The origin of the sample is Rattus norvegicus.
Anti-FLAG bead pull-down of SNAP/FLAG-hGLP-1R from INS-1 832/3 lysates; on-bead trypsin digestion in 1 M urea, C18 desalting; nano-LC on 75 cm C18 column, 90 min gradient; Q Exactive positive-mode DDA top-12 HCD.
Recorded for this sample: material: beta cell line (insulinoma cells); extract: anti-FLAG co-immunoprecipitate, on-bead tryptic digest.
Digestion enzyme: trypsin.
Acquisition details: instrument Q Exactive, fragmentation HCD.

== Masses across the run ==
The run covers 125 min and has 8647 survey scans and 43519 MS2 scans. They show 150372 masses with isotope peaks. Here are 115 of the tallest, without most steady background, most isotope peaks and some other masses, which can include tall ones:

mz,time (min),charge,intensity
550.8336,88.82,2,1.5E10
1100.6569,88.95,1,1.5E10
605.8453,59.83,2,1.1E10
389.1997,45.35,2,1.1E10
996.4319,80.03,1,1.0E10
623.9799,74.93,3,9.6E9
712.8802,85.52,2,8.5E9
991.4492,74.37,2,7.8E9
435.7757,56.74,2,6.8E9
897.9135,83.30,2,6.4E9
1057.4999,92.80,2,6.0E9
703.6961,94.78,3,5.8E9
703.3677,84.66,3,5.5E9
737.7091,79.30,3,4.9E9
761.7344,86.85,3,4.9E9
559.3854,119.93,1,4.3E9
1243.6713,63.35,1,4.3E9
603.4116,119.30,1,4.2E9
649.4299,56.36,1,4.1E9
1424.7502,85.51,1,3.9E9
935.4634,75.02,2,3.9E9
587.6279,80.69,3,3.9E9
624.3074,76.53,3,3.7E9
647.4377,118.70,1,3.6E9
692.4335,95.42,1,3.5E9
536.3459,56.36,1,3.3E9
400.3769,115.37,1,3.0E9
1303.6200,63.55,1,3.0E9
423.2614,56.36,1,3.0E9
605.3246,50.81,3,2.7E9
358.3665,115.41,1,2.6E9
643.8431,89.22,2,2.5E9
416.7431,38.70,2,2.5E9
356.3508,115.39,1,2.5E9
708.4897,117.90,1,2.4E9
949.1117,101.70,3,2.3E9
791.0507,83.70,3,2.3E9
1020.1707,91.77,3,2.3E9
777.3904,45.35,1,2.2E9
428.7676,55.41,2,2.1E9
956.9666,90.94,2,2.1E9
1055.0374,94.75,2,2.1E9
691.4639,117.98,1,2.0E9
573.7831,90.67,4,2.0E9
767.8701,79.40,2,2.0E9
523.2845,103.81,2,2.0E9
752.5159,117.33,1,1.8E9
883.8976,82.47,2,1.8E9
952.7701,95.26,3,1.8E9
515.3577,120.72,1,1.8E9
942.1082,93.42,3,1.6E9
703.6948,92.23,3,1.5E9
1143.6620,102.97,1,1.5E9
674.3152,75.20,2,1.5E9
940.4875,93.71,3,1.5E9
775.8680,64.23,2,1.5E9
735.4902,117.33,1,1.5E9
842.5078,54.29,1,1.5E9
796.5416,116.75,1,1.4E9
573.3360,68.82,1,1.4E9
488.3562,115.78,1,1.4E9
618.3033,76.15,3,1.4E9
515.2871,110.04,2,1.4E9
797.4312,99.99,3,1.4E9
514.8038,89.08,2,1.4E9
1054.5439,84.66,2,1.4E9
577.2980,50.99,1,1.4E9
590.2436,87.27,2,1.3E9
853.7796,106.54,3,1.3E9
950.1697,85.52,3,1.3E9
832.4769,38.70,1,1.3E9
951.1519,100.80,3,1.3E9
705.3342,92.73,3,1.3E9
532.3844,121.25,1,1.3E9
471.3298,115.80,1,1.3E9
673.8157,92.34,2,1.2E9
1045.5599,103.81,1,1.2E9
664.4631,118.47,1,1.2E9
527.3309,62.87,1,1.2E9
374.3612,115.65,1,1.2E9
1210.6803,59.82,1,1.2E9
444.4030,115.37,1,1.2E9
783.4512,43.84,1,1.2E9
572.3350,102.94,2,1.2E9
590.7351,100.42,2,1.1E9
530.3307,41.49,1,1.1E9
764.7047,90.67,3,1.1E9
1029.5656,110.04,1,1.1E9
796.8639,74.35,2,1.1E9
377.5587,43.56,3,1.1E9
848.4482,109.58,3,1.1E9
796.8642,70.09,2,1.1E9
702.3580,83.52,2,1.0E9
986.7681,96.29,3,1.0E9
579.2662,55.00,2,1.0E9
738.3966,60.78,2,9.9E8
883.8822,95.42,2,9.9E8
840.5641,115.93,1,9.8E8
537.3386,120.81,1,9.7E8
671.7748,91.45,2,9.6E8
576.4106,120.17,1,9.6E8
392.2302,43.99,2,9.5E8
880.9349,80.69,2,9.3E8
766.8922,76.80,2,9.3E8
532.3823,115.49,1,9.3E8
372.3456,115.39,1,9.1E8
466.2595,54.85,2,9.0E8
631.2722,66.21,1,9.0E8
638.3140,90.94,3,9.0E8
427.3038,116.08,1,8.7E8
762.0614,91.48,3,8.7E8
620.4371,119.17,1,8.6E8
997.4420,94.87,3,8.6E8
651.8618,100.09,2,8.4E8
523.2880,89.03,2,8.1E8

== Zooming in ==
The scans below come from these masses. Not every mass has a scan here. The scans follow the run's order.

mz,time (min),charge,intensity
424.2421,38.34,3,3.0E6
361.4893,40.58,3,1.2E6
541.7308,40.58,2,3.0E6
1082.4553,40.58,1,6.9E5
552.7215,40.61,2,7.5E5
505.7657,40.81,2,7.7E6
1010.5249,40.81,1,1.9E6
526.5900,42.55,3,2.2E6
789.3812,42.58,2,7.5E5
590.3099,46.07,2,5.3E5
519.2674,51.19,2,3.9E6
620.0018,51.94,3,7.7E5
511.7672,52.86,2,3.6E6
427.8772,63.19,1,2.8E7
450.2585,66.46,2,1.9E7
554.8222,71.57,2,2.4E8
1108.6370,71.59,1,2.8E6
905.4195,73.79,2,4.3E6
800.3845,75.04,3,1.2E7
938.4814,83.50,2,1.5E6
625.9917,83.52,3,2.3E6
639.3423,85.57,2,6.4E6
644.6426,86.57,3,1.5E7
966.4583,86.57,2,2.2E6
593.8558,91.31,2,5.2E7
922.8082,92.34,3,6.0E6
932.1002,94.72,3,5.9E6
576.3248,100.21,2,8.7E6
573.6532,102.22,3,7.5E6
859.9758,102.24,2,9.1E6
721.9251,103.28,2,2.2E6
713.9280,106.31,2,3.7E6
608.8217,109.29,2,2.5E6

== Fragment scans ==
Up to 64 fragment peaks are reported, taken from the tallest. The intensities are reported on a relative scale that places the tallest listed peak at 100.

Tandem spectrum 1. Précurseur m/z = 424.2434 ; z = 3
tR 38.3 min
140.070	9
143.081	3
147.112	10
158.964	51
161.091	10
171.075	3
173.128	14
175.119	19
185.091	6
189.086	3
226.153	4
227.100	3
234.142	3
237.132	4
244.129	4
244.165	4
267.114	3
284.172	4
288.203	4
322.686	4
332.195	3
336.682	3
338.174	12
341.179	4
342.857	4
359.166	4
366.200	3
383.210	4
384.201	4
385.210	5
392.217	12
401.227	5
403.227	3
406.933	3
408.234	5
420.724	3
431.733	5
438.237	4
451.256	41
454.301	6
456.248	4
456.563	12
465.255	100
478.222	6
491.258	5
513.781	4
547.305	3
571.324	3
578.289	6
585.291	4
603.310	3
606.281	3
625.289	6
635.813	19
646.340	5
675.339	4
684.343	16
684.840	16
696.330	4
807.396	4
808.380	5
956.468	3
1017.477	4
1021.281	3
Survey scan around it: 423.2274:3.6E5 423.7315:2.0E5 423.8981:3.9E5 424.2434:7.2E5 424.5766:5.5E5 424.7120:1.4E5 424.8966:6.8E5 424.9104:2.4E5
Possible peptides: unidentified

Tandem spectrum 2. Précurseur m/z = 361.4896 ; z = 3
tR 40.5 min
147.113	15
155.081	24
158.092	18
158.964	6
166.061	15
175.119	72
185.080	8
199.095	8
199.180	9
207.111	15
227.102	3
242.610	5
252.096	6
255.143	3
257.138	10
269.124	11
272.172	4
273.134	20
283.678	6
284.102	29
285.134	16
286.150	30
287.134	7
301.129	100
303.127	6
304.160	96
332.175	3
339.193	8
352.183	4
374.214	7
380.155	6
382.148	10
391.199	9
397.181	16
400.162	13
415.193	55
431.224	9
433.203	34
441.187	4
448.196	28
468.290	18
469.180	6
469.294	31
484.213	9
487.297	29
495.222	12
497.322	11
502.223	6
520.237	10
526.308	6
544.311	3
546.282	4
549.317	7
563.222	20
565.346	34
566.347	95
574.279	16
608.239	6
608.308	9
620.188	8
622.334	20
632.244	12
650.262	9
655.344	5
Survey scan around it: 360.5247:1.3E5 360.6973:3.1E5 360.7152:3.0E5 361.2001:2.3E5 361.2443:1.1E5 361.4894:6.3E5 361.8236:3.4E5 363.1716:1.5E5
Possible peptides:
1. YHFDSEER | 99%
Explained peaks: [(175.119, "y1"), (304.160, "y2"), (433.203, "y3"), (520.237, "y4"), (301.129, "b2"), (448.196, "b3"), (563.222, "b4"), (158.092, "y1-NH3"), (286.150, "y2-H2O"), (287.134, "y2-NH3"), (415.193, "y3-H2O"), (502.223, "y4-H2O"), (632.244, "b5-H2O"), (273.134, "a2"), (257.138, "int. HF-CO"), (285.134, "int. HF"), (400.162, "int. HFD")]

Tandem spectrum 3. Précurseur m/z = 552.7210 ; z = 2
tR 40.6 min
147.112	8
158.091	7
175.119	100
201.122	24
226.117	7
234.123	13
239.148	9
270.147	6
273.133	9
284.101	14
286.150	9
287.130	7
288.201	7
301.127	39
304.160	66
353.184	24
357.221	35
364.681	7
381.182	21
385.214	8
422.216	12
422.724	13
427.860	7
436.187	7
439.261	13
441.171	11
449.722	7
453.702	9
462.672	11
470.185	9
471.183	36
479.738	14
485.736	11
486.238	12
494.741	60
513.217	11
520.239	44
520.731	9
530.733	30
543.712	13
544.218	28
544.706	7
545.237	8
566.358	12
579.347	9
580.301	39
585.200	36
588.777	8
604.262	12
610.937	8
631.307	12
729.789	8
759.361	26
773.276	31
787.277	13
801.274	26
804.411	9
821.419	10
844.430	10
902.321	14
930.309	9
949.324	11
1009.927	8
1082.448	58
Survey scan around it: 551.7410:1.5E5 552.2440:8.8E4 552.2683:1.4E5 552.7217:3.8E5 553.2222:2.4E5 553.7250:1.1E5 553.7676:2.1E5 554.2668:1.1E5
Against scan 2, this peptide measures about 21.98 Da heavier. The peaks in common include that scan's b2, y1, y2 and y4. Moved by the same mass: that scan's b4 to 585.200.
Possible peptides:
1. YHFDSEER + a sodium ion in place of a proton (+21.982 Da) (site open) | 90%
Explained peaks: [(175.119, "y1"), (304.160, "y2"), (520.239, "y4"), (471.183, "y7++"), (301.127, "b2"), (585.200, "b4"), (801.274, "b6"), (930.309, "b7"), (158.091, "y1-NH3"), (286.150, "y2-H2O"), (287.130, "y2-NH3"), (787.277, "y6-NH3"), (462.672, "y7-NH3++"), (284.101, "b4-H2O++"), (273.133, "a2"), (773.276, "a6"), (902.321, "a7"), (543.712, "precursor-H2O++"), (544.218, "precursor-NH3++")]

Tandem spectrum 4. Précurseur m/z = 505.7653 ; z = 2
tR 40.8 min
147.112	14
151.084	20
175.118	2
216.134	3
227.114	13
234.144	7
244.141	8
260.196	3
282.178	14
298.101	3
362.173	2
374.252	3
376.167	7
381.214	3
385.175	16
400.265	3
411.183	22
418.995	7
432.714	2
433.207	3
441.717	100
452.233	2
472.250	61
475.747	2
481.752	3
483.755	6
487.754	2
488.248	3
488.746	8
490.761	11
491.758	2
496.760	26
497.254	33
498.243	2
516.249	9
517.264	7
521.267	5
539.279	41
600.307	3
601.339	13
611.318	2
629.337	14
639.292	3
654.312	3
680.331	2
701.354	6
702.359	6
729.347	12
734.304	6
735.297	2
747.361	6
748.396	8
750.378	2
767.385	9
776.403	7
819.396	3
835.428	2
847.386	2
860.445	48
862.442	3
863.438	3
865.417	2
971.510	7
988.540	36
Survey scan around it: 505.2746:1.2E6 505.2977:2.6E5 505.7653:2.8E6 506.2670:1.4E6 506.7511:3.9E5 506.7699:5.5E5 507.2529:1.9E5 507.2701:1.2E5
Possible peptides:
1. SRLDQELK with a sodium ion in place of a proton (+21.982 Da); the site is not settled | 90%
Explained peaks: [(147.112, "y1"), (260.196, "y2"), (539.279, "y4"), (654.312, "y5"), (767.385, "y6"), (244.141, "b2"), (472.250, "b4"), (600.307, "b5"), (376.167, "b6++"), (432.714, "b7++"), (521.267, "y4-H2O"), (227.114, "b2-NH3"), (734.304, "b6-NH3"), (847.386, "b7-NH3"), (496.760, "precursor-H2O++"), (497.254, "precursor-NH3++")]

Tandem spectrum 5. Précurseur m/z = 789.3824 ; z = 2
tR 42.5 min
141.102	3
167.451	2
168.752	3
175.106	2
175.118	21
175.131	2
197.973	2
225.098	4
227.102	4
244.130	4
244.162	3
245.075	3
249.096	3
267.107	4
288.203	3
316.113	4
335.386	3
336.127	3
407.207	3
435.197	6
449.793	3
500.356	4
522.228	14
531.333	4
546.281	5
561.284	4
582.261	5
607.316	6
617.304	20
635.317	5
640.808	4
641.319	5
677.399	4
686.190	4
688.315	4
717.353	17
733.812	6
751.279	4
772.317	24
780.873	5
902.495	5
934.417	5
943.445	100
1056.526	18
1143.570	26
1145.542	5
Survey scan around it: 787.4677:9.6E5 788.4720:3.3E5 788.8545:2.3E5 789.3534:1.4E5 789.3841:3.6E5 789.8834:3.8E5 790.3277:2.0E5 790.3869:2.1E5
Possible peptides:
1. APEHSIPEPTQTDR | 90%
Explained peaks: [(175.118, "y1"), (717.353, "y6"), (943.445, "y8"), (1056.526, "y9"), (1143.570, "y10"), (640.808, "y11++"), (435.197, "b4"), (522.228, "b5"), (635.317, "b6"), (617.304, "b6-H2O"), (141.102, "a2"), (607.316, "a6"), (780.873, "precursor-NH3++"), (225.098, "int. HS"), (227.102, "int. PE"), (249.096, "int. EH-H2O"), (267.107, "int. EH")]

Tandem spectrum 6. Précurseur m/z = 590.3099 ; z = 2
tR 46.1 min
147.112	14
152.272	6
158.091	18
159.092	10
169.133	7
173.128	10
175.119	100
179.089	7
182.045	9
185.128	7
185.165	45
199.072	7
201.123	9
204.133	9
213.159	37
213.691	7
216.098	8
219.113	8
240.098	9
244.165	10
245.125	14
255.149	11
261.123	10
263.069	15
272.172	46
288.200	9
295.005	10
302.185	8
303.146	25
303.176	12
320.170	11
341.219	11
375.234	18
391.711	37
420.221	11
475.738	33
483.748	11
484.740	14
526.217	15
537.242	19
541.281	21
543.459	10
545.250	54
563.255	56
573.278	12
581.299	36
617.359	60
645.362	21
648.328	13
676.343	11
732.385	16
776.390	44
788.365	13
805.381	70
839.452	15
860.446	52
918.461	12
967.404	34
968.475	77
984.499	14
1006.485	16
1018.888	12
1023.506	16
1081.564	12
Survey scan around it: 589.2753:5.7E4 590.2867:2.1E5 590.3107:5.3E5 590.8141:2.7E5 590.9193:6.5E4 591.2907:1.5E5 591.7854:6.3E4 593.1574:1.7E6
Possible peptides:
1. YRQDLELSR | 99%
Explained peaks: [(175.119, "y1"), (375.234, "y3"), (617.359, "y5"), (732.385, "y6"), (860.446, "y7"), (320.170, "b2"), (563.255, "b4"), (676.343, "b5"), (805.381, "b6"), (918.461, "b7"), (158.091, "y1-NH3"), (245.125, "y2-NH3"), (303.146, "b2-NH3"), (545.250, "b4-H2O"), (581.299, "precursor-H2O++"), (173.128, "int. LS-CO"), (201.123, "int. LS")]

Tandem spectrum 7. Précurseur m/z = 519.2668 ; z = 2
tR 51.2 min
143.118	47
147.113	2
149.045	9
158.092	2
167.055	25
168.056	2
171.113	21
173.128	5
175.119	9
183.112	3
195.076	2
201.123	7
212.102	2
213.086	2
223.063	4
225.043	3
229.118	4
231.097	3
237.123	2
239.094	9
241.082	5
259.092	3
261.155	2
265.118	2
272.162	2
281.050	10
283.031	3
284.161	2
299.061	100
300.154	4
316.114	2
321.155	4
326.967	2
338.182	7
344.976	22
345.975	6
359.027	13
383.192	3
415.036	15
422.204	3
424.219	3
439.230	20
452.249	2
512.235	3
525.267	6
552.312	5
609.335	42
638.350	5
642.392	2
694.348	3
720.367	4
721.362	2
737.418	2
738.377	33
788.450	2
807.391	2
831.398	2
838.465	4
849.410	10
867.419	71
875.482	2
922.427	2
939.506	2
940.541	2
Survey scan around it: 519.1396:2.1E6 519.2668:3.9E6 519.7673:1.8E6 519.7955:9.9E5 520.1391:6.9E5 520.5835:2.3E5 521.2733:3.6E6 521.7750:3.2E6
Possible peptides:
1. AVEEGLTYR | 99%
Explained peaks: [(175.119, "y1"), (338.182, "y2"), (439.230, "y3"), (552.312, "y4"), (609.335, "y5"), (738.377, "y6"), (867.419, "y7"), (171.113, "b2"), (300.154, "b3"), (158.092, "y1-NH3"), (321.155, "y2-NH3"), (422.204, "y3-NH3"), (720.367, "y6-H2O"), (849.410, "y7-H2O"), (143.118, "a2"), (272.162, "a3"), (201.123, "int. VE-CO"), (229.118, "int. VE"), (231.097, "int. EE-CO"), (237.123, "int. TY-CO"), (241.082, "int. EE-H2O"), (259.092, "int. EE"), (265.118, "int. TY"), (316.114, "int. EEG")]

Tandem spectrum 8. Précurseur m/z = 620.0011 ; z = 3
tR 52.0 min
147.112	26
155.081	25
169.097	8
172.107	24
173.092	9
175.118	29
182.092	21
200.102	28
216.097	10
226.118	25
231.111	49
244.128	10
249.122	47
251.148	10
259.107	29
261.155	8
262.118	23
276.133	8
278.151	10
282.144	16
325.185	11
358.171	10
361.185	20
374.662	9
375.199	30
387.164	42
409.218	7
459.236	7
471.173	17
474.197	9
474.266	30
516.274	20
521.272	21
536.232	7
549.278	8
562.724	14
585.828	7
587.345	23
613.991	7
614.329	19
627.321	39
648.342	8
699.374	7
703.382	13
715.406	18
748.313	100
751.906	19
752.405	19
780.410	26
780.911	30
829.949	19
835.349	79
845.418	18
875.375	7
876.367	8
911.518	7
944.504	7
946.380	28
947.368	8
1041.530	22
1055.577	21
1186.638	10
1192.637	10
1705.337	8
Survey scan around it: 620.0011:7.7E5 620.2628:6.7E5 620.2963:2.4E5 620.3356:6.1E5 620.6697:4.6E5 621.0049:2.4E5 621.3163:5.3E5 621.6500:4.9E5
Possible peptides:
1. QAVGPGGVHSGPVQIVNNK | 99%
Explained peaks: [(147.112, "y1"), (261.155, "y2"), (375.199, "y3"), (474.266, "y4"), (587.345, "y5"), (715.406, "y6"), (911.518, "y8"), (1055.577, "y10"), (1192.637, "y11"), (703.382, "y14++"), (751.906, "y15++"), (780.410, "y16++"), (829.949, "y17++"), (200.102, "b2"), (244.128, "y2-NH3"), (358.171, "y3-NH3"), (182.092, "b2-H2O"), (282.144, "b3-NH3"), (549.278, "b7-H2O"), (648.342, "b8-H2O"), (627.321, "b14-H2O++"), (172.107, "a2"), (613.991, "precursor-H2O+++"), (614.329, "precursor-NH3+++"), (325.185, "int. PVQ"), (752.405, "y15++ isotope"), (780.911, "y16++ isotope")]

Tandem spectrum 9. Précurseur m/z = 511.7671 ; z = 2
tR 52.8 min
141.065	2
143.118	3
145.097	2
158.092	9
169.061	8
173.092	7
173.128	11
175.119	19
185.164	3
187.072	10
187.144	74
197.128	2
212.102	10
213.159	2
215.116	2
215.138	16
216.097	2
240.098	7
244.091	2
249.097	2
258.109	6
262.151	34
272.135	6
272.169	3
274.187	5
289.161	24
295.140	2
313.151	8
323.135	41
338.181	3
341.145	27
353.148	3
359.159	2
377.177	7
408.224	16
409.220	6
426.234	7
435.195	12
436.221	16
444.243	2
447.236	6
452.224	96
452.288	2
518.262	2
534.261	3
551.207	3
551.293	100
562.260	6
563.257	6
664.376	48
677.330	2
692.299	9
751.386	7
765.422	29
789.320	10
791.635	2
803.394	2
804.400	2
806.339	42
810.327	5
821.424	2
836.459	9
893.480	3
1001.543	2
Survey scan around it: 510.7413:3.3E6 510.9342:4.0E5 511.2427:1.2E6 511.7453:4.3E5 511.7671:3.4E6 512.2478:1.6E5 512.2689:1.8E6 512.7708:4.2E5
Possible peptides:
1. EGATLVYGGR | 99%
Explained peaks: [(175.119, "y1"), (289.161, "y3"), (452.224, "y4"), (551.293, "y5"), (664.376, "y6"), (765.422, "y7"), (836.459, "y8"), (893.480, "y9"), (187.072, "b2"), (258.109, "b3"), (359.159, "b4"), (158.092, "y1-NH3"), (215.116, "y2-NH3"), (272.135, "y3-NH3"), (435.195, "y4-NH3"), (534.261, "y5-NH3"), (169.061, "b2-H2O"), (240.098, "b3-H2O"), (341.145, "b4-H2O"), (145.097, "int. AT-CO"), (173.092, "int. AT"), (185.164, "int. LV-CO"), (187.144, "int. TL-CO"), (197.128, "int. TL-H2O"), (213.159, "int. LV"), (215.138, "int. TL")]

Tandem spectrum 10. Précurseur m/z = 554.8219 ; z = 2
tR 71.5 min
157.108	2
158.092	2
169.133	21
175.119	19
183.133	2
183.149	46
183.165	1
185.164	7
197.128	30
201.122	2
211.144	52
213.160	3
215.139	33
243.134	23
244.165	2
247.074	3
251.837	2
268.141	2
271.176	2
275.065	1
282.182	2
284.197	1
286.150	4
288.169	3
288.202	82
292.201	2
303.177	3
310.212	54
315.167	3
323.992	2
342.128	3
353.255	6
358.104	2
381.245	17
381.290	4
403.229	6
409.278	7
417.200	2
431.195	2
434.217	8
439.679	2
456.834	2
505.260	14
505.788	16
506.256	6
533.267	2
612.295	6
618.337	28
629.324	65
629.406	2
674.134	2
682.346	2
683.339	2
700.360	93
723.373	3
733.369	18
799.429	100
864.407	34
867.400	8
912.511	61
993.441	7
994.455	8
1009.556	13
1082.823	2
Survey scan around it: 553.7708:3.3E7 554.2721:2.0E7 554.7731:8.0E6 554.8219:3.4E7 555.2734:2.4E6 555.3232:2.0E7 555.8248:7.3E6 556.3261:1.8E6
Possible peptides:
1. VPLVAPEDLR | 99%
Explained peaks: [(175.119, "y1"), (288.202, "y2"), (403.229, "y3"), (629.324, "y5"), (315.167, "y5++"), (700.360, "y6"), (799.429, "y7"), (912.511, "y8"), (1009.556, "y9"), (197.128, "b2"), (310.212, "b3"), (409.278, "b4"), (157.108, "y1-H2O"), (158.092, "y1-NH3"), (271.176, "y2-NH3"), (612.295, "y5-NH3"), (682.346, "y6-H2O"), (683.339, "y6-NH3"), (292.201, "b3-H2O"), (169.133, "a2"), (183.149, "int. PL-CO"), (185.164, "int. LV-CO"), (211.144, "int. PL"), (213.160, "int. LV"), (284.197, "int. LVA"), (342.128, "int. PED")]
Likely co-fragmented peptide: LEMDLAMQR [z=2] - b2 243.134, y2 303.177, y3 434.217, y5 618.337, y6 733.369, y7 864.407, y8 993.441

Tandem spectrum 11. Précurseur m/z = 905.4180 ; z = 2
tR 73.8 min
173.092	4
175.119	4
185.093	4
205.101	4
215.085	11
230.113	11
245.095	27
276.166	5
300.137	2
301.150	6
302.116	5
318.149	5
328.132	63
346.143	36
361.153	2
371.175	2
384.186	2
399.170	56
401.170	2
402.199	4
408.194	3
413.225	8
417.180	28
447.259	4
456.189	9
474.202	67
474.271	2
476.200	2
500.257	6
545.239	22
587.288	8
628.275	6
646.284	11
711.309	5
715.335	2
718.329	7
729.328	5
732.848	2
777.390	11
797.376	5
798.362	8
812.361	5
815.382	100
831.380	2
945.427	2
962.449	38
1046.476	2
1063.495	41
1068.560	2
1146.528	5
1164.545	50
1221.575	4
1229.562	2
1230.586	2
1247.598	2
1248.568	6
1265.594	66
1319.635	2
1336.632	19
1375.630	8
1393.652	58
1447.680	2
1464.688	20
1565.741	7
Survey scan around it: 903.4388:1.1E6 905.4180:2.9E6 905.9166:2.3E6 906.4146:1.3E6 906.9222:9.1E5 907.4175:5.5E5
Possible peptides:
1. (ac)-AMTAGATTTFPMSSHTR | 99%
Explained peaks: [(175.119, "y1"), (276.166, "y2"), (413.225, "y3"), (500.257, "y4"), (587.288, "y5"), (718.329, "y6"), (815.382, "y7"), (962.449, "y8"), (1063.495, "y9"), (1164.545, "y10"), (1265.594, "y11"), (1336.632, "y12"), (1393.652, "y13"), (1464.688, "y14"), (732.848, "y14++"), (1565.741, "y15"), (245.095, "b2"), (346.143, "b3"), (417.180, "b4"), (474.202, "b5"), (545.239, "b6"), (646.284, "b7"), (797.376, "y7-H2O"), (798.362, "y7-NH3"), (945.427, "y8-NH3"), (1046.476, "y9-NH3"), (1146.528, "y10-H2O"), (1248.568, "y11-NH3"), (1375.630, "y13-H2O"), (328.132, "b3-H2O"), (399.170, "b4-H2O"), (456.189, "b5-H2O"), (628.275, "b7-H2O"), (729.328, "b8-H2O"), (318.149, "a3"), (173.092, "int. TA"), (230.113, "int. TAG"), (301.150, "int. TAGA"), (361.153, "int. MTAG")]

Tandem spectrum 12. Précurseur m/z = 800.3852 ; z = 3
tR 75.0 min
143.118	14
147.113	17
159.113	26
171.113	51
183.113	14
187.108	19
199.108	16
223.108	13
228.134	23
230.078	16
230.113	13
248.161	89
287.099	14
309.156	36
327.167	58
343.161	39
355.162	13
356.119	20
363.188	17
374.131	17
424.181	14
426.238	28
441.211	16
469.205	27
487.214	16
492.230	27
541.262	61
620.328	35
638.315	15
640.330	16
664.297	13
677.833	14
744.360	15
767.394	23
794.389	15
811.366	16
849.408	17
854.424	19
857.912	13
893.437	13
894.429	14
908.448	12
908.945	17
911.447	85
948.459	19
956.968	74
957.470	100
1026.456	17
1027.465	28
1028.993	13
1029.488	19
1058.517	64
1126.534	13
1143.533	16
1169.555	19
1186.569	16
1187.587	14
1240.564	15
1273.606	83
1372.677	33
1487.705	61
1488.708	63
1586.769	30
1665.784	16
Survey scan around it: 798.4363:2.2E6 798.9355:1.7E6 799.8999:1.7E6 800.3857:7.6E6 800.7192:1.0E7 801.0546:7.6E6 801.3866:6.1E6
Possible peptides:
1. LGGDGSPTQVDVSQFGSFKEDTK | 99%
Explained peaks: [(147.113, "y1"), (248.161, "y2"), (363.188, "y3"), (492.230, "y4"), (620.328, "y5"), (767.394, "y6"), (854.424, "y7"), (911.447, "y8"), (1058.517, "y9"), (1186.569, "y10"), (1273.606, "y11"), (1372.677, "y12"), (1487.705, "y13"), (744.360, "y13++"), (1586.769, "y14"), (857.912, "y15++"), (908.448, "y16++"), (956.968, "y17++"), (1028.993, "y19++"), (1143.533, "y22++"), (171.113, "b2"), (228.134, "b3"), (343.161, "b4"), (487.214, "b6"), (1027.465, "b11"), (1126.534, "b12"), (1488.708, "b15"), (893.437, "y8-H2O"), (1169.555, "y10-NH3"), (677.833, "y12-H2O++"), (849.408, "y15-NH3++"), (948.459, "y17-NH3++"), (469.205, "b6-H2O"), (894.429, "b10-H2O"), (143.118, "a2"), (794.389, "precursor-H2O+++"), (159.113, "int. VS-CO"), (187.108, "int. VS"), (199.108, "int. PT"), (230.078, "int. GGD"), (230.113, "int. TQ"), (287.099, "int. GGDG"), (309.156, "int. PTQ-H2O"), (327.167, "int. PTQ"), (426.238, "int. PTQV"), (541.262, "int. PTQVD"), (640.330, "int. PTQVDV"), (908.945, "y16++ isotope"), (957.470, "y17++ isotope"), (1029.488, "y19++ isotope")]

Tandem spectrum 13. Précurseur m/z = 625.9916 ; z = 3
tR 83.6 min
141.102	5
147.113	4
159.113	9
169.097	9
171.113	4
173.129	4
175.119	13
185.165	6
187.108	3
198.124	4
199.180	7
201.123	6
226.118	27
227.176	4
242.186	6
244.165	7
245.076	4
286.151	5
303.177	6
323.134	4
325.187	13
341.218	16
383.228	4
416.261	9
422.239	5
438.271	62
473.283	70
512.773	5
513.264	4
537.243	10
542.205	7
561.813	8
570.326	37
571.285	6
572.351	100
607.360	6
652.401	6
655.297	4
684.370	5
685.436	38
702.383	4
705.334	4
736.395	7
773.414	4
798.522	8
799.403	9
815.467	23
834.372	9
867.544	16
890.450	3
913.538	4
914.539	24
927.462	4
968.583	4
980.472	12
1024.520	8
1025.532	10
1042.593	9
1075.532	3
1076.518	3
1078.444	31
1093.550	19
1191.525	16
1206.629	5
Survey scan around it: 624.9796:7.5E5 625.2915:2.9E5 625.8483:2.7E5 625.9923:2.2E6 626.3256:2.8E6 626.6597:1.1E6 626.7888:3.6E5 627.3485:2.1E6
Possible peptides:
1. KLS(ph)QPAEEDLIVGLQR | 95%
Explained peaks: [(175.119, "y1"), (303.177, "y2"), (416.261, "y3"), (473.283, "y4"), (572.351, "y5"), (685.436, "y6"), (798.522, "y7"), (913.538, "y8"), (1042.593, "y9"), (242.186, "b2"), (537.243, "b4"), (705.334, "b6"), (834.372, "b7"), (1078.444, "b9"), (1191.525, "b10"), (286.151, "y2-NH3"), (607.360, "b6-H3PO4"), (736.395, "b7-H3PO4"), (980.472, "b9-H3PO4"), (1093.550, "b10-H3PO4"), (1206.629, "b11-H3PO4"), (141.102, "int. PA-CO"), (169.097, "int. PA"), (171.113, "int. GL"), (198.124, "int. QP-CO"), (199.180, "int. LI-CO"), (226.118, "int. QP"), (227.176, "int. LI"), (245.076, "int. ED"), (542.205, "int. PAEED"), (655.297, "int. PAEEDL")]

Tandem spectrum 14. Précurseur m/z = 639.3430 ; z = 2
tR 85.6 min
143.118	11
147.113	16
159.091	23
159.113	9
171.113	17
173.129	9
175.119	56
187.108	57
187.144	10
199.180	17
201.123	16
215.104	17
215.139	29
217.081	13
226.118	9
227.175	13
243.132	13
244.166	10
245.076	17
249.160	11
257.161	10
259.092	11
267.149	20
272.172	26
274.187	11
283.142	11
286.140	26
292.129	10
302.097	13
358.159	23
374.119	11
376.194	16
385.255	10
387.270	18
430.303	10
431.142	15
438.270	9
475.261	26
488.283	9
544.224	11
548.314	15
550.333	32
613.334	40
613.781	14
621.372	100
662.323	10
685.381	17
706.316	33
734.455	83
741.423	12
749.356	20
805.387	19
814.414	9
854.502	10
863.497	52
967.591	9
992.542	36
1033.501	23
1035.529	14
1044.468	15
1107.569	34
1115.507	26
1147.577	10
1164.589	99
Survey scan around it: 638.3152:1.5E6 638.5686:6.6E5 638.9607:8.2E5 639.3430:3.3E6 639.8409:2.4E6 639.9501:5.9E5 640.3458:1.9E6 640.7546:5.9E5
Possible peptides:
1. IGDEEIAYLVR | 99%
Explained peaks: [(175.119, "y1"), (274.187, "y2"), (387.270, "y3"), (550.333, "y4"), (621.372, "y5"), (734.455, "y6"), (863.497, "y7"), (992.542, "y8"), (1107.569, "y9"), (1164.589, "y10"), (171.113, "b2"), (286.140, "b3"), (544.224, "b5"), (257.161, "y2-NH3"), (143.118, "a2"), (215.139, "int. EI-CO"), (217.081, "int. DE-CO"), (243.132, "int. EI"), (245.076, "int. DE"), (259.092, "int. EE"), (302.097, "int. GDE"), (374.119, "int. DEE"), (431.142, "int. GDEE")]

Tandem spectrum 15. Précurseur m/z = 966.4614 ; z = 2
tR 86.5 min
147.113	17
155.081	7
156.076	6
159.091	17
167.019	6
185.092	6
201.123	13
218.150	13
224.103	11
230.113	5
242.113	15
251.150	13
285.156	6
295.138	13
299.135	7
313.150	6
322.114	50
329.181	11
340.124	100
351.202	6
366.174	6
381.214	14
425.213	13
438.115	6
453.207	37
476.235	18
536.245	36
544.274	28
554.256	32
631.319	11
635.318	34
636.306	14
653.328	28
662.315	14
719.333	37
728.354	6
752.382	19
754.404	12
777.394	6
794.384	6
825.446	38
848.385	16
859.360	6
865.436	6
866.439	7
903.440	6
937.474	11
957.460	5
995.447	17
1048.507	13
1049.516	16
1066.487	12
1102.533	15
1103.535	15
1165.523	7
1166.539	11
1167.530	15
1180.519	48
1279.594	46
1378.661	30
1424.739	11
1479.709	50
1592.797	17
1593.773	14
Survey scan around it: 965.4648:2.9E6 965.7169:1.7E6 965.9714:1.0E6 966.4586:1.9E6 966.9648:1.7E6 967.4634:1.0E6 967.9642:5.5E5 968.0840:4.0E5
Possible peptides:
1. SDHLTVVNAFEGWEEAK | 99%
Explained peaks: [(147.113, "y1"), (218.150, "y2"), (476.235, "y4"), (662.315, "y5"), (719.333, "y6"), (848.385, "y7"), (995.447, "y8"), (1066.487, "y9"), (1180.519, "y10"), (1279.594, "y11"), (1378.661, "y12"), (1479.709, "y13"), (1592.797, "y14"), (865.436, "y15++"), (340.124, "b3"), (453.207, "b4"), (554.256, "b5"), (653.328, "b6"), (866.439, "b8"), (937.474, "b9"), (201.123, "y2-NH3"), (329.181, "y3-H2O"), (322.114, "b3-H2O"), (536.245, "b5-H2O"), (635.318, "b6-H2O"), (425.213, "b8-NH3++"), (957.460, "precursor-H2O++"), (251.150, "int. HL"), (285.156, "int. VNA"), (366.174, "int. DHL"), (159.091, "imm. W")]

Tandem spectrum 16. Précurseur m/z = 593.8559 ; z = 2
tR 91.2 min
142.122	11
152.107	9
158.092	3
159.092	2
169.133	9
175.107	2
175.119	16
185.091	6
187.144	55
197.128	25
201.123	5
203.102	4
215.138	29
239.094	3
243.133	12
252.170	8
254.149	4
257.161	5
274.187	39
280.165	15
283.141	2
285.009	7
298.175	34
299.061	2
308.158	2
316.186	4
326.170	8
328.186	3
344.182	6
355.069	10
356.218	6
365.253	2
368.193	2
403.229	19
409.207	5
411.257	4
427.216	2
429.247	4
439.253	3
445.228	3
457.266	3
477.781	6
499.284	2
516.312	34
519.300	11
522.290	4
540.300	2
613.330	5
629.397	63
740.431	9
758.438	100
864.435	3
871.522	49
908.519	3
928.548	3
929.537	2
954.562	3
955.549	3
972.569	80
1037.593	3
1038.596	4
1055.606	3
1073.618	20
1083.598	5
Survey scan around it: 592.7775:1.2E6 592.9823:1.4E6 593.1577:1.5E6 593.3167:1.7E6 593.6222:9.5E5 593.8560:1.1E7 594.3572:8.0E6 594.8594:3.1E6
Possible peptides:
1. LTTLELLEVR | 99%
Explained peaks: [(175.119, "y1"), (274.187, "y2"), (403.229, "y3"), (516.312, "y4"), (629.397, "y5"), (758.438, "y6"), (871.522, "y7"), (972.569, "y8"), (1073.618, "y9"), (215.138, "b2"), (316.186, "b3"), (158.092, "y1-NH3"), (257.161, "y2-NH3"), (499.284, "y4-NH3"), (740.431, "y6-H2O"), (954.562, "y8-H2O"), (955.549, "y8-NH3"), (477.781, "y8-H2O++"), (1055.606, "y9-H2O"), (197.128, "b2-H2O"), (298.175, "b3-H2O"), (411.257, "b4-H2O"), (540.300, "b5-H2O"), (187.144, "a2"), (175.107, "int. TT-CO"), (185.091, "int. TT-H2O"), (203.102, "int. TT"), (243.133, "int. LE"), (326.170, "int. TLE-H2O"), (344.182, "int. TLE"), (356.218, "int. LEL"), (445.228, "int. TTLE"), (457.266, "int. TLEL")]

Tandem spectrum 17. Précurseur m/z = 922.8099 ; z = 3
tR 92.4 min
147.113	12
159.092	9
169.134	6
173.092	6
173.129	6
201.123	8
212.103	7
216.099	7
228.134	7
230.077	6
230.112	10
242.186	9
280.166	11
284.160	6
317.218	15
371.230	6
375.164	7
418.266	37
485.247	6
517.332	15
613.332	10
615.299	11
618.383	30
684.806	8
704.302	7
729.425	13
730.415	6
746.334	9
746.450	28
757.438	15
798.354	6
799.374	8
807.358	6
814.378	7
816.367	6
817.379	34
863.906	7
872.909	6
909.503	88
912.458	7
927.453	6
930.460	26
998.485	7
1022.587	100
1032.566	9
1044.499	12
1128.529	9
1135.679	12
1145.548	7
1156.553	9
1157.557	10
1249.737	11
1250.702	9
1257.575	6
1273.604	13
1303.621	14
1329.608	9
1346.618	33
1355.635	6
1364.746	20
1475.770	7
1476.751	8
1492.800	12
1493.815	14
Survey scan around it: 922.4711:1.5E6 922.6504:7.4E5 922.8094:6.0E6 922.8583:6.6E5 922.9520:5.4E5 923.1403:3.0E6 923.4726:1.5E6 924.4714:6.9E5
Possible peptides:
1. LKEEDMALNTQQDNILYQTVTGLK picked at isotope +1 | 95%
Explained peaks: [(147.113, "y1"), (317.218, "y3"), (418.266, "y4"), (517.332, "y5"), (618.383, "y6"), (746.450, "y7"), (909.503, "y8"), (1022.587, "y9"), (1135.679, "y10"), (1364.746, "y12"), (1492.800, "y13"), (242.186, "b2"), (371.230, "b3"), (615.299, "b5"), (746.334, "b6"), (817.379, "b7"), (930.460, "b8"), (1044.499, "b9"), (1145.548, "b10"), (1273.604, "b11"), (201.123, "y4-NH3++"), (729.425, "y7-NH3"), (1475.770, "y13-NH3"), (799.374, "b7-H2O"), (912.458, "b8-H2O"), (1128.529, "b10-NH3"), (807.358, "b14-NH3++"), (863.906, "b15-NH3++"), (212.103, "int. TQ-H2O"), (216.099, "int. NT"), (228.134, "int. LN"), (230.077, "int. DN"), (230.112, "int. TQ"), (1493.815, "y13 isotope")]

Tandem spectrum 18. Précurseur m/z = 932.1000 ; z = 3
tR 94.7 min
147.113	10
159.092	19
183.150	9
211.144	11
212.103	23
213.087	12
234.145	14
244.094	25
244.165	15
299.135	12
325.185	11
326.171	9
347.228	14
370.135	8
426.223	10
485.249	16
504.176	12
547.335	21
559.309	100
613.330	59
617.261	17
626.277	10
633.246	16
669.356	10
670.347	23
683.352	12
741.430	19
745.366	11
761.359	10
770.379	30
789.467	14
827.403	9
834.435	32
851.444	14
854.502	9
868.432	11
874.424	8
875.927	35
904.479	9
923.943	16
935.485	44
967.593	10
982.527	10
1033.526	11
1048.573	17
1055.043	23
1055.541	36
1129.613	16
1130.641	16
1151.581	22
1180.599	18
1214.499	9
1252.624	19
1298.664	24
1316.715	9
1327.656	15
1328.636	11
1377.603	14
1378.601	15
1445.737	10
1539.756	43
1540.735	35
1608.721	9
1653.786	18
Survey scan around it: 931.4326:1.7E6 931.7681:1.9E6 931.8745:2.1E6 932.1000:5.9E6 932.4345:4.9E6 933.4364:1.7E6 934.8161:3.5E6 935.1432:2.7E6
Possible peptides:
1. AGDMELKPFSGEDYTCITFQPDLSK picked at isotope +2 | 99%
Explained peaks: [(147.113, "y1"), (234.145, "y2"), (347.228, "y3"), (559.309, "y5"), (834.435, "y7"), (935.485, "y8"), (1048.573, "y9"), (1151.581, "y10"), (1252.624, "y11"), (244.094, "b3"), (504.176, "b5"), (617.261, "b6"), (745.366, "b7"), (1377.603, "b13"), (669.356, "y6-H2O"), (670.347, "y6-NH3"), (326.171, "int. PDL"), (1378.601, "b13 isotope")]

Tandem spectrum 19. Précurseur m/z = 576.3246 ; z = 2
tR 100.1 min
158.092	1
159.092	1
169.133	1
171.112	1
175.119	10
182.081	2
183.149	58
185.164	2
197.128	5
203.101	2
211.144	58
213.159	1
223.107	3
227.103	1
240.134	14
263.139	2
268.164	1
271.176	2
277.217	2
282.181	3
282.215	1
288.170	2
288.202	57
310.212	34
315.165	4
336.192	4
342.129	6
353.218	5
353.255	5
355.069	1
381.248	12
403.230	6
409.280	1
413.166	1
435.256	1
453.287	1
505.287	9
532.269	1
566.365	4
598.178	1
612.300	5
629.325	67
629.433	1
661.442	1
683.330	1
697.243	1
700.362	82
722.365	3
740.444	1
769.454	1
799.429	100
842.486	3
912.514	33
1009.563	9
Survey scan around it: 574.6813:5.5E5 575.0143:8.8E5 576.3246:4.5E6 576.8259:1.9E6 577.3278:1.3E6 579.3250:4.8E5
Against scan 10, this peptide measures about 43.01 Da heavier. The peaks in common include that scan's y2, y3, y5, y5++, y6, y7, y8 and y9. Moved by the same mass: that scan's b2 to 240.134, b3 to 353.218.
Possible peptides:
1. (carb)-VPLVAPEDLR | 80%
Explained peaks: [(175.119, "y1"), (288.202, "y2"), (403.230, "y3"), (532.269, "y4"), (629.325, "y5"), (315.165, "y5++"), (700.362, "y6"), (799.429, "y7"), (912.514, "y8"), (1009.563, "y9"), (505.287, "y9++"), (240.134, "b2"), (353.218, "b3"), (158.092, "y1-NH3"), (271.176, "y2-NH3"), (612.300, "y5-NH3"), (683.330, "y6-NH3"), (171.112, "int. VA"), (183.149, "int. PL-CO"), (185.164, "int. LV-CO"), (211.144, "int. PL"), (213.159, "int. LV"), (227.103, "int. PE"), (268.164, "int. VAP"), (310.212, "int. PLV"), (342.129, "int. PED"), (381.248, "int. PLVA"), (413.166, "int. APED")]

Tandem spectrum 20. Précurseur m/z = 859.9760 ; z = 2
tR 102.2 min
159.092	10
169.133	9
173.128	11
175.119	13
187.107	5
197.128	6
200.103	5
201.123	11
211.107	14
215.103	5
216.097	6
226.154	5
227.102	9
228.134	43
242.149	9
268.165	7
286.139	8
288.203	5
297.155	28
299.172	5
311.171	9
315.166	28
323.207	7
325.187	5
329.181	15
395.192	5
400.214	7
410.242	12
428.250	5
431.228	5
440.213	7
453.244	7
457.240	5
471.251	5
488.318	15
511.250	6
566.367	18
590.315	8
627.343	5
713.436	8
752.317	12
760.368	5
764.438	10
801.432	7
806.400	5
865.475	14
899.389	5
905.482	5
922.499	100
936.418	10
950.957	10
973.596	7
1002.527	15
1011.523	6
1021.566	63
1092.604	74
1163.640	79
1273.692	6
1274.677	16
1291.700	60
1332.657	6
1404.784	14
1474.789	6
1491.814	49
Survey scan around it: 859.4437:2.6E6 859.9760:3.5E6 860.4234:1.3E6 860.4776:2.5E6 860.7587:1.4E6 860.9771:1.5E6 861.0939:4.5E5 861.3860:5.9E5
Possible peptides:
1. VQSLQAAVGTFESILR | 99%
Explained peaks: [(175.119, "y1"), (288.203, "y2"), (488.318, "y4"), (865.475, "y7"), (922.499, "y8"), (1021.566, "y9"), (1092.604, "y10"), (1163.640, "y11"), (1291.700, "y12"), (1404.784, "y13"), (1491.814, "y14"), (228.134, "b2"), (315.166, "b3"), (428.250, "b4"), (627.343, "b6"), (453.244, "y8-NH3++"), (1273.692, "y12-H2O"), (1274.677, "y12-NH3"), (1474.789, "y14-NH3"), (801.432, "y15-H2O++"), (211.107, "b2-NH3"), (297.155, "b3-H2O"), (410.242, "b4-H2O"), (173.128, "int. SL-CO"), (200.103, "int. QA"), (201.123, "int. SL"), (216.097, "int. QS"), (242.149, "int. LQ"), (299.172, "int. AAVG"), (311.171, "int. QSL-H2O"), (329.181, "int. QSL"), (457.240, "int. QSLQ")]

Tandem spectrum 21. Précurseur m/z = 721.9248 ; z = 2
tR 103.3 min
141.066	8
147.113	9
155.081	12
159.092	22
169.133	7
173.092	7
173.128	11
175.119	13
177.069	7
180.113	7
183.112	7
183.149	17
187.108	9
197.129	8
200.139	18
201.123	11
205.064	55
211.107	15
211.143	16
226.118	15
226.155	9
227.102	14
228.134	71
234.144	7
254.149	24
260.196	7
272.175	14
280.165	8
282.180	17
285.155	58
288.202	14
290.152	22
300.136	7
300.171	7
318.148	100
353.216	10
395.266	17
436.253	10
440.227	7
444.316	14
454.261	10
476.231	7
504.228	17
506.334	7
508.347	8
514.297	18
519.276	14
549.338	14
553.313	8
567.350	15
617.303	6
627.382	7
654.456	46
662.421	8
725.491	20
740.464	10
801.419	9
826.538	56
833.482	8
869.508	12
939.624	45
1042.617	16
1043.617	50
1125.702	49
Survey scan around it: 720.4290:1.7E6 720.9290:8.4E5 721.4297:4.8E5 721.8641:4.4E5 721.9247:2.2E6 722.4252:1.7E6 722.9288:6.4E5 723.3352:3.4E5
Possible peptides:
1. M(ox)GLWITAPIALLK | 99%
Explained peaks: [(147.113, "y1"), (260.196, "y2"), (444.316, "y4"), (654.456, "y6"), (725.491, "y7"), (826.538, "y8"), (939.624, "y9"), (1125.702, "y10"), (205.064, "b2"), (318.148, "b3"), (504.228, "b4"), (141.066, "b2-CH4SO"), (254.149, "b3-CH4SO"), (300.136, "b3-H2O"), (440.227, "b4-CH4SO"), (553.313, "b5-CH4SO"), (177.069, "a2"), (290.152, "a3"), (476.231, "a4"), (155.081, "int. TA-H2O"), (173.092, "int. TA"), (183.149, "int. PI-CO"), (211.143, "int. PI"), (272.175, "int. LW-CO"), (282.180, "int. API"), (300.171, "int. LW"), (353.216, "int. APIA"), (395.266, "int. PIAL"), (508.347, "int. PIALL"), (159.092, "imm. W")]

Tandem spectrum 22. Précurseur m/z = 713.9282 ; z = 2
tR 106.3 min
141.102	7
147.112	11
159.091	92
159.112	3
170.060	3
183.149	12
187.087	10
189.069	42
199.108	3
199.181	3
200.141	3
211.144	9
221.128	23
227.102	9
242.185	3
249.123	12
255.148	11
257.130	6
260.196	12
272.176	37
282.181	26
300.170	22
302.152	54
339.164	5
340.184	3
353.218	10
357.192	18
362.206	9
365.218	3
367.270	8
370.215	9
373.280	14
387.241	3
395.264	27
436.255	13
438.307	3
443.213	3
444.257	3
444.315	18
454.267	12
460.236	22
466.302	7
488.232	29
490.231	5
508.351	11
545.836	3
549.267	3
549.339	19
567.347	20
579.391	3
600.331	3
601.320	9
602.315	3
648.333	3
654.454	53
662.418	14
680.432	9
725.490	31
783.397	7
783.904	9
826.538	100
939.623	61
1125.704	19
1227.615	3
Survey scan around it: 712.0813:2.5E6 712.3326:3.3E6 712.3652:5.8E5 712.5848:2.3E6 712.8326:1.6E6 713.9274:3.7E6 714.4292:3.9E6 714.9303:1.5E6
Against scan 21, the neutral mass is about 15.99 Da lighter. The peaks in common include that scan's y1, y2, y4, y6, y7, y8, y9 and y10. Shifted by that mass: scan 21's b2 to 189.069, b3 to 302.152, b4 to 488.232.
Possible peptides:
1. MGLWITAPIALLK | 99%
Explained peaks: [(147.112, "y1"), (260.196, "y2"), (373.280, "y3"), (444.315, "y4"), (654.454, "y6"), (725.490, "y7"), (826.538, "y8"), (939.623, "y9"), (1125.704, "y10"), (189.069, "b2"), (302.152, "b3"), (488.232, "b4"), (601.320, "b5"), (242.185, "y2-H2O"), (460.236, "a4"), (183.149, "int. PI-CO"), (211.144, "int. PI"), (272.176, "int. LW-CO"), (282.181, "int. API"), (300.170, "int. LW"), (353.218, "int. APIA"), (357.192, "int. GLW"), (395.264, "int. PIAL"), (508.351, "int. PIALL"), (159.091, "imm. W")]

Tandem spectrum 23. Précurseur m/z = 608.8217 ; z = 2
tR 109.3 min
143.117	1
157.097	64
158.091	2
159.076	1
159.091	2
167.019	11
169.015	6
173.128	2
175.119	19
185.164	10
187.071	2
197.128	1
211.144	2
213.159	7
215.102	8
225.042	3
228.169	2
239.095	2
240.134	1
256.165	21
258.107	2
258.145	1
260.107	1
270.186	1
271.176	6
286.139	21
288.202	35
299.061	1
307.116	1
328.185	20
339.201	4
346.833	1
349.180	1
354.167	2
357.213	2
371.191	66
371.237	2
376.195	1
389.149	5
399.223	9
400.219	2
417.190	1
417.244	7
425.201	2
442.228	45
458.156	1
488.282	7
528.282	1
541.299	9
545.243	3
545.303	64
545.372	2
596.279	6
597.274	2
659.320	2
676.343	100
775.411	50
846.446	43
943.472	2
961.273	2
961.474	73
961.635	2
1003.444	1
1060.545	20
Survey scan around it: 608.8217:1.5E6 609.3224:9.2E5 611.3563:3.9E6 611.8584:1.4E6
Possible peptides:
1. (carb)-LVDAVMGAEIR | 90%
Explained peaks: [(175.119, "y1"), (288.202, "y2"), (417.244, "y3"), (488.282, "y4"), (545.303, "y5"), (676.343, "y6"), (775.411, "y7"), (846.446, "y8"), (961.474, "y9"), (1060.545, "y10"), (157.097, "b1"), (256.165, "b2"), (371.191, "b3"), (442.228, "b4"), (541.299, "b5"), (158.091, "y1-NH3"), (271.176, "y2-NH3"), (400.219, "y3-NH3"), (528.282, "y5-NH3"), (659.320, "y6-NH3"), (943.472, "y9-H2O"), (228.169, "a2"), (159.076, "int. DA-CO"), (187.071, "int. DA"), (215.102, "int. VD"), (258.107, "int. GAE"), (260.107, "int. MGA"), (286.139, "int. VDA"), (389.149, "int. MGAE")]

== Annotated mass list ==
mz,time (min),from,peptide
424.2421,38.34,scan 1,not assigned
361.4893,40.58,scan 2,YHFDSEER
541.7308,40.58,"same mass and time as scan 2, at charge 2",YHFDSEER
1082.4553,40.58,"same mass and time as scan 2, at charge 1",YHFDSEER
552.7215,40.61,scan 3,YHFDSEER + a sodium ion in place of a proton (+21.982 Da) (site open)
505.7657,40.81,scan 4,SRLDQELK with a sodium ion in place of a proton (+21.982 Da) (unlocalised)
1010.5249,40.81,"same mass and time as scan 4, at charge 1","SRLDQELK plus a sodium ion in place of a proton (+21.982 Da), site not determined"
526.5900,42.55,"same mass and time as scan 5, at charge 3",APEHSIPEPTQTDR
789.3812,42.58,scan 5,APEHSIPEPTQTDR
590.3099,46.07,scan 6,YRQDLELSR
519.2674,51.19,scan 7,AVEEGLTYR
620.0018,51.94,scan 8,QAVGPGGVHSGPVQIVNNK
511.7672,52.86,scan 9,EGATLVYGGR
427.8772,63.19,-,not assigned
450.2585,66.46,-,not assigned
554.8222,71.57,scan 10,VPLVAPEDLR
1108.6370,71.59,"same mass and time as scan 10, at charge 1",VPLVAPEDLR
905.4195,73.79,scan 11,(ac)-AMTAGATTTFPMSSHTR
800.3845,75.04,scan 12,LGGDGSPTQVDVSQFGSFKEDTK
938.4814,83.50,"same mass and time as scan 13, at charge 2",KLS(ph)QPAEEDLIVGLQR
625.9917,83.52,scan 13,KLS(ph)QPAEEDLIVGLQR
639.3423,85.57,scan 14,IGDEEIAYLVR
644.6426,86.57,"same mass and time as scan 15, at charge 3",SDHLTVVNAFEGWEEAK
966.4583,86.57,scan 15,SDHLTVVNAFEGWEEAK
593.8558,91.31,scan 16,LTTLELLEVR
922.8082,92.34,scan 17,LKEEDMALNTQQDNILYQTVTGLK picked at isotope +1
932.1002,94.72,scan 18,AGDMELKPFSGEDYTCITFQPDLSK picked at isotope +2
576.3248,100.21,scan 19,(carb)-VPLVAPEDLR (uncertain)
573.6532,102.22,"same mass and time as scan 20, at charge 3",VQSLQAAVGTFESILR
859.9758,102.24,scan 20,VQSLQAAVGTFESILR
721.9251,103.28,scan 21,M(ox)GLWITAPIALLK
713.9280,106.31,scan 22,MGLWITAPIALLK
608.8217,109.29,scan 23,(carb)-LVDAVMGAEIR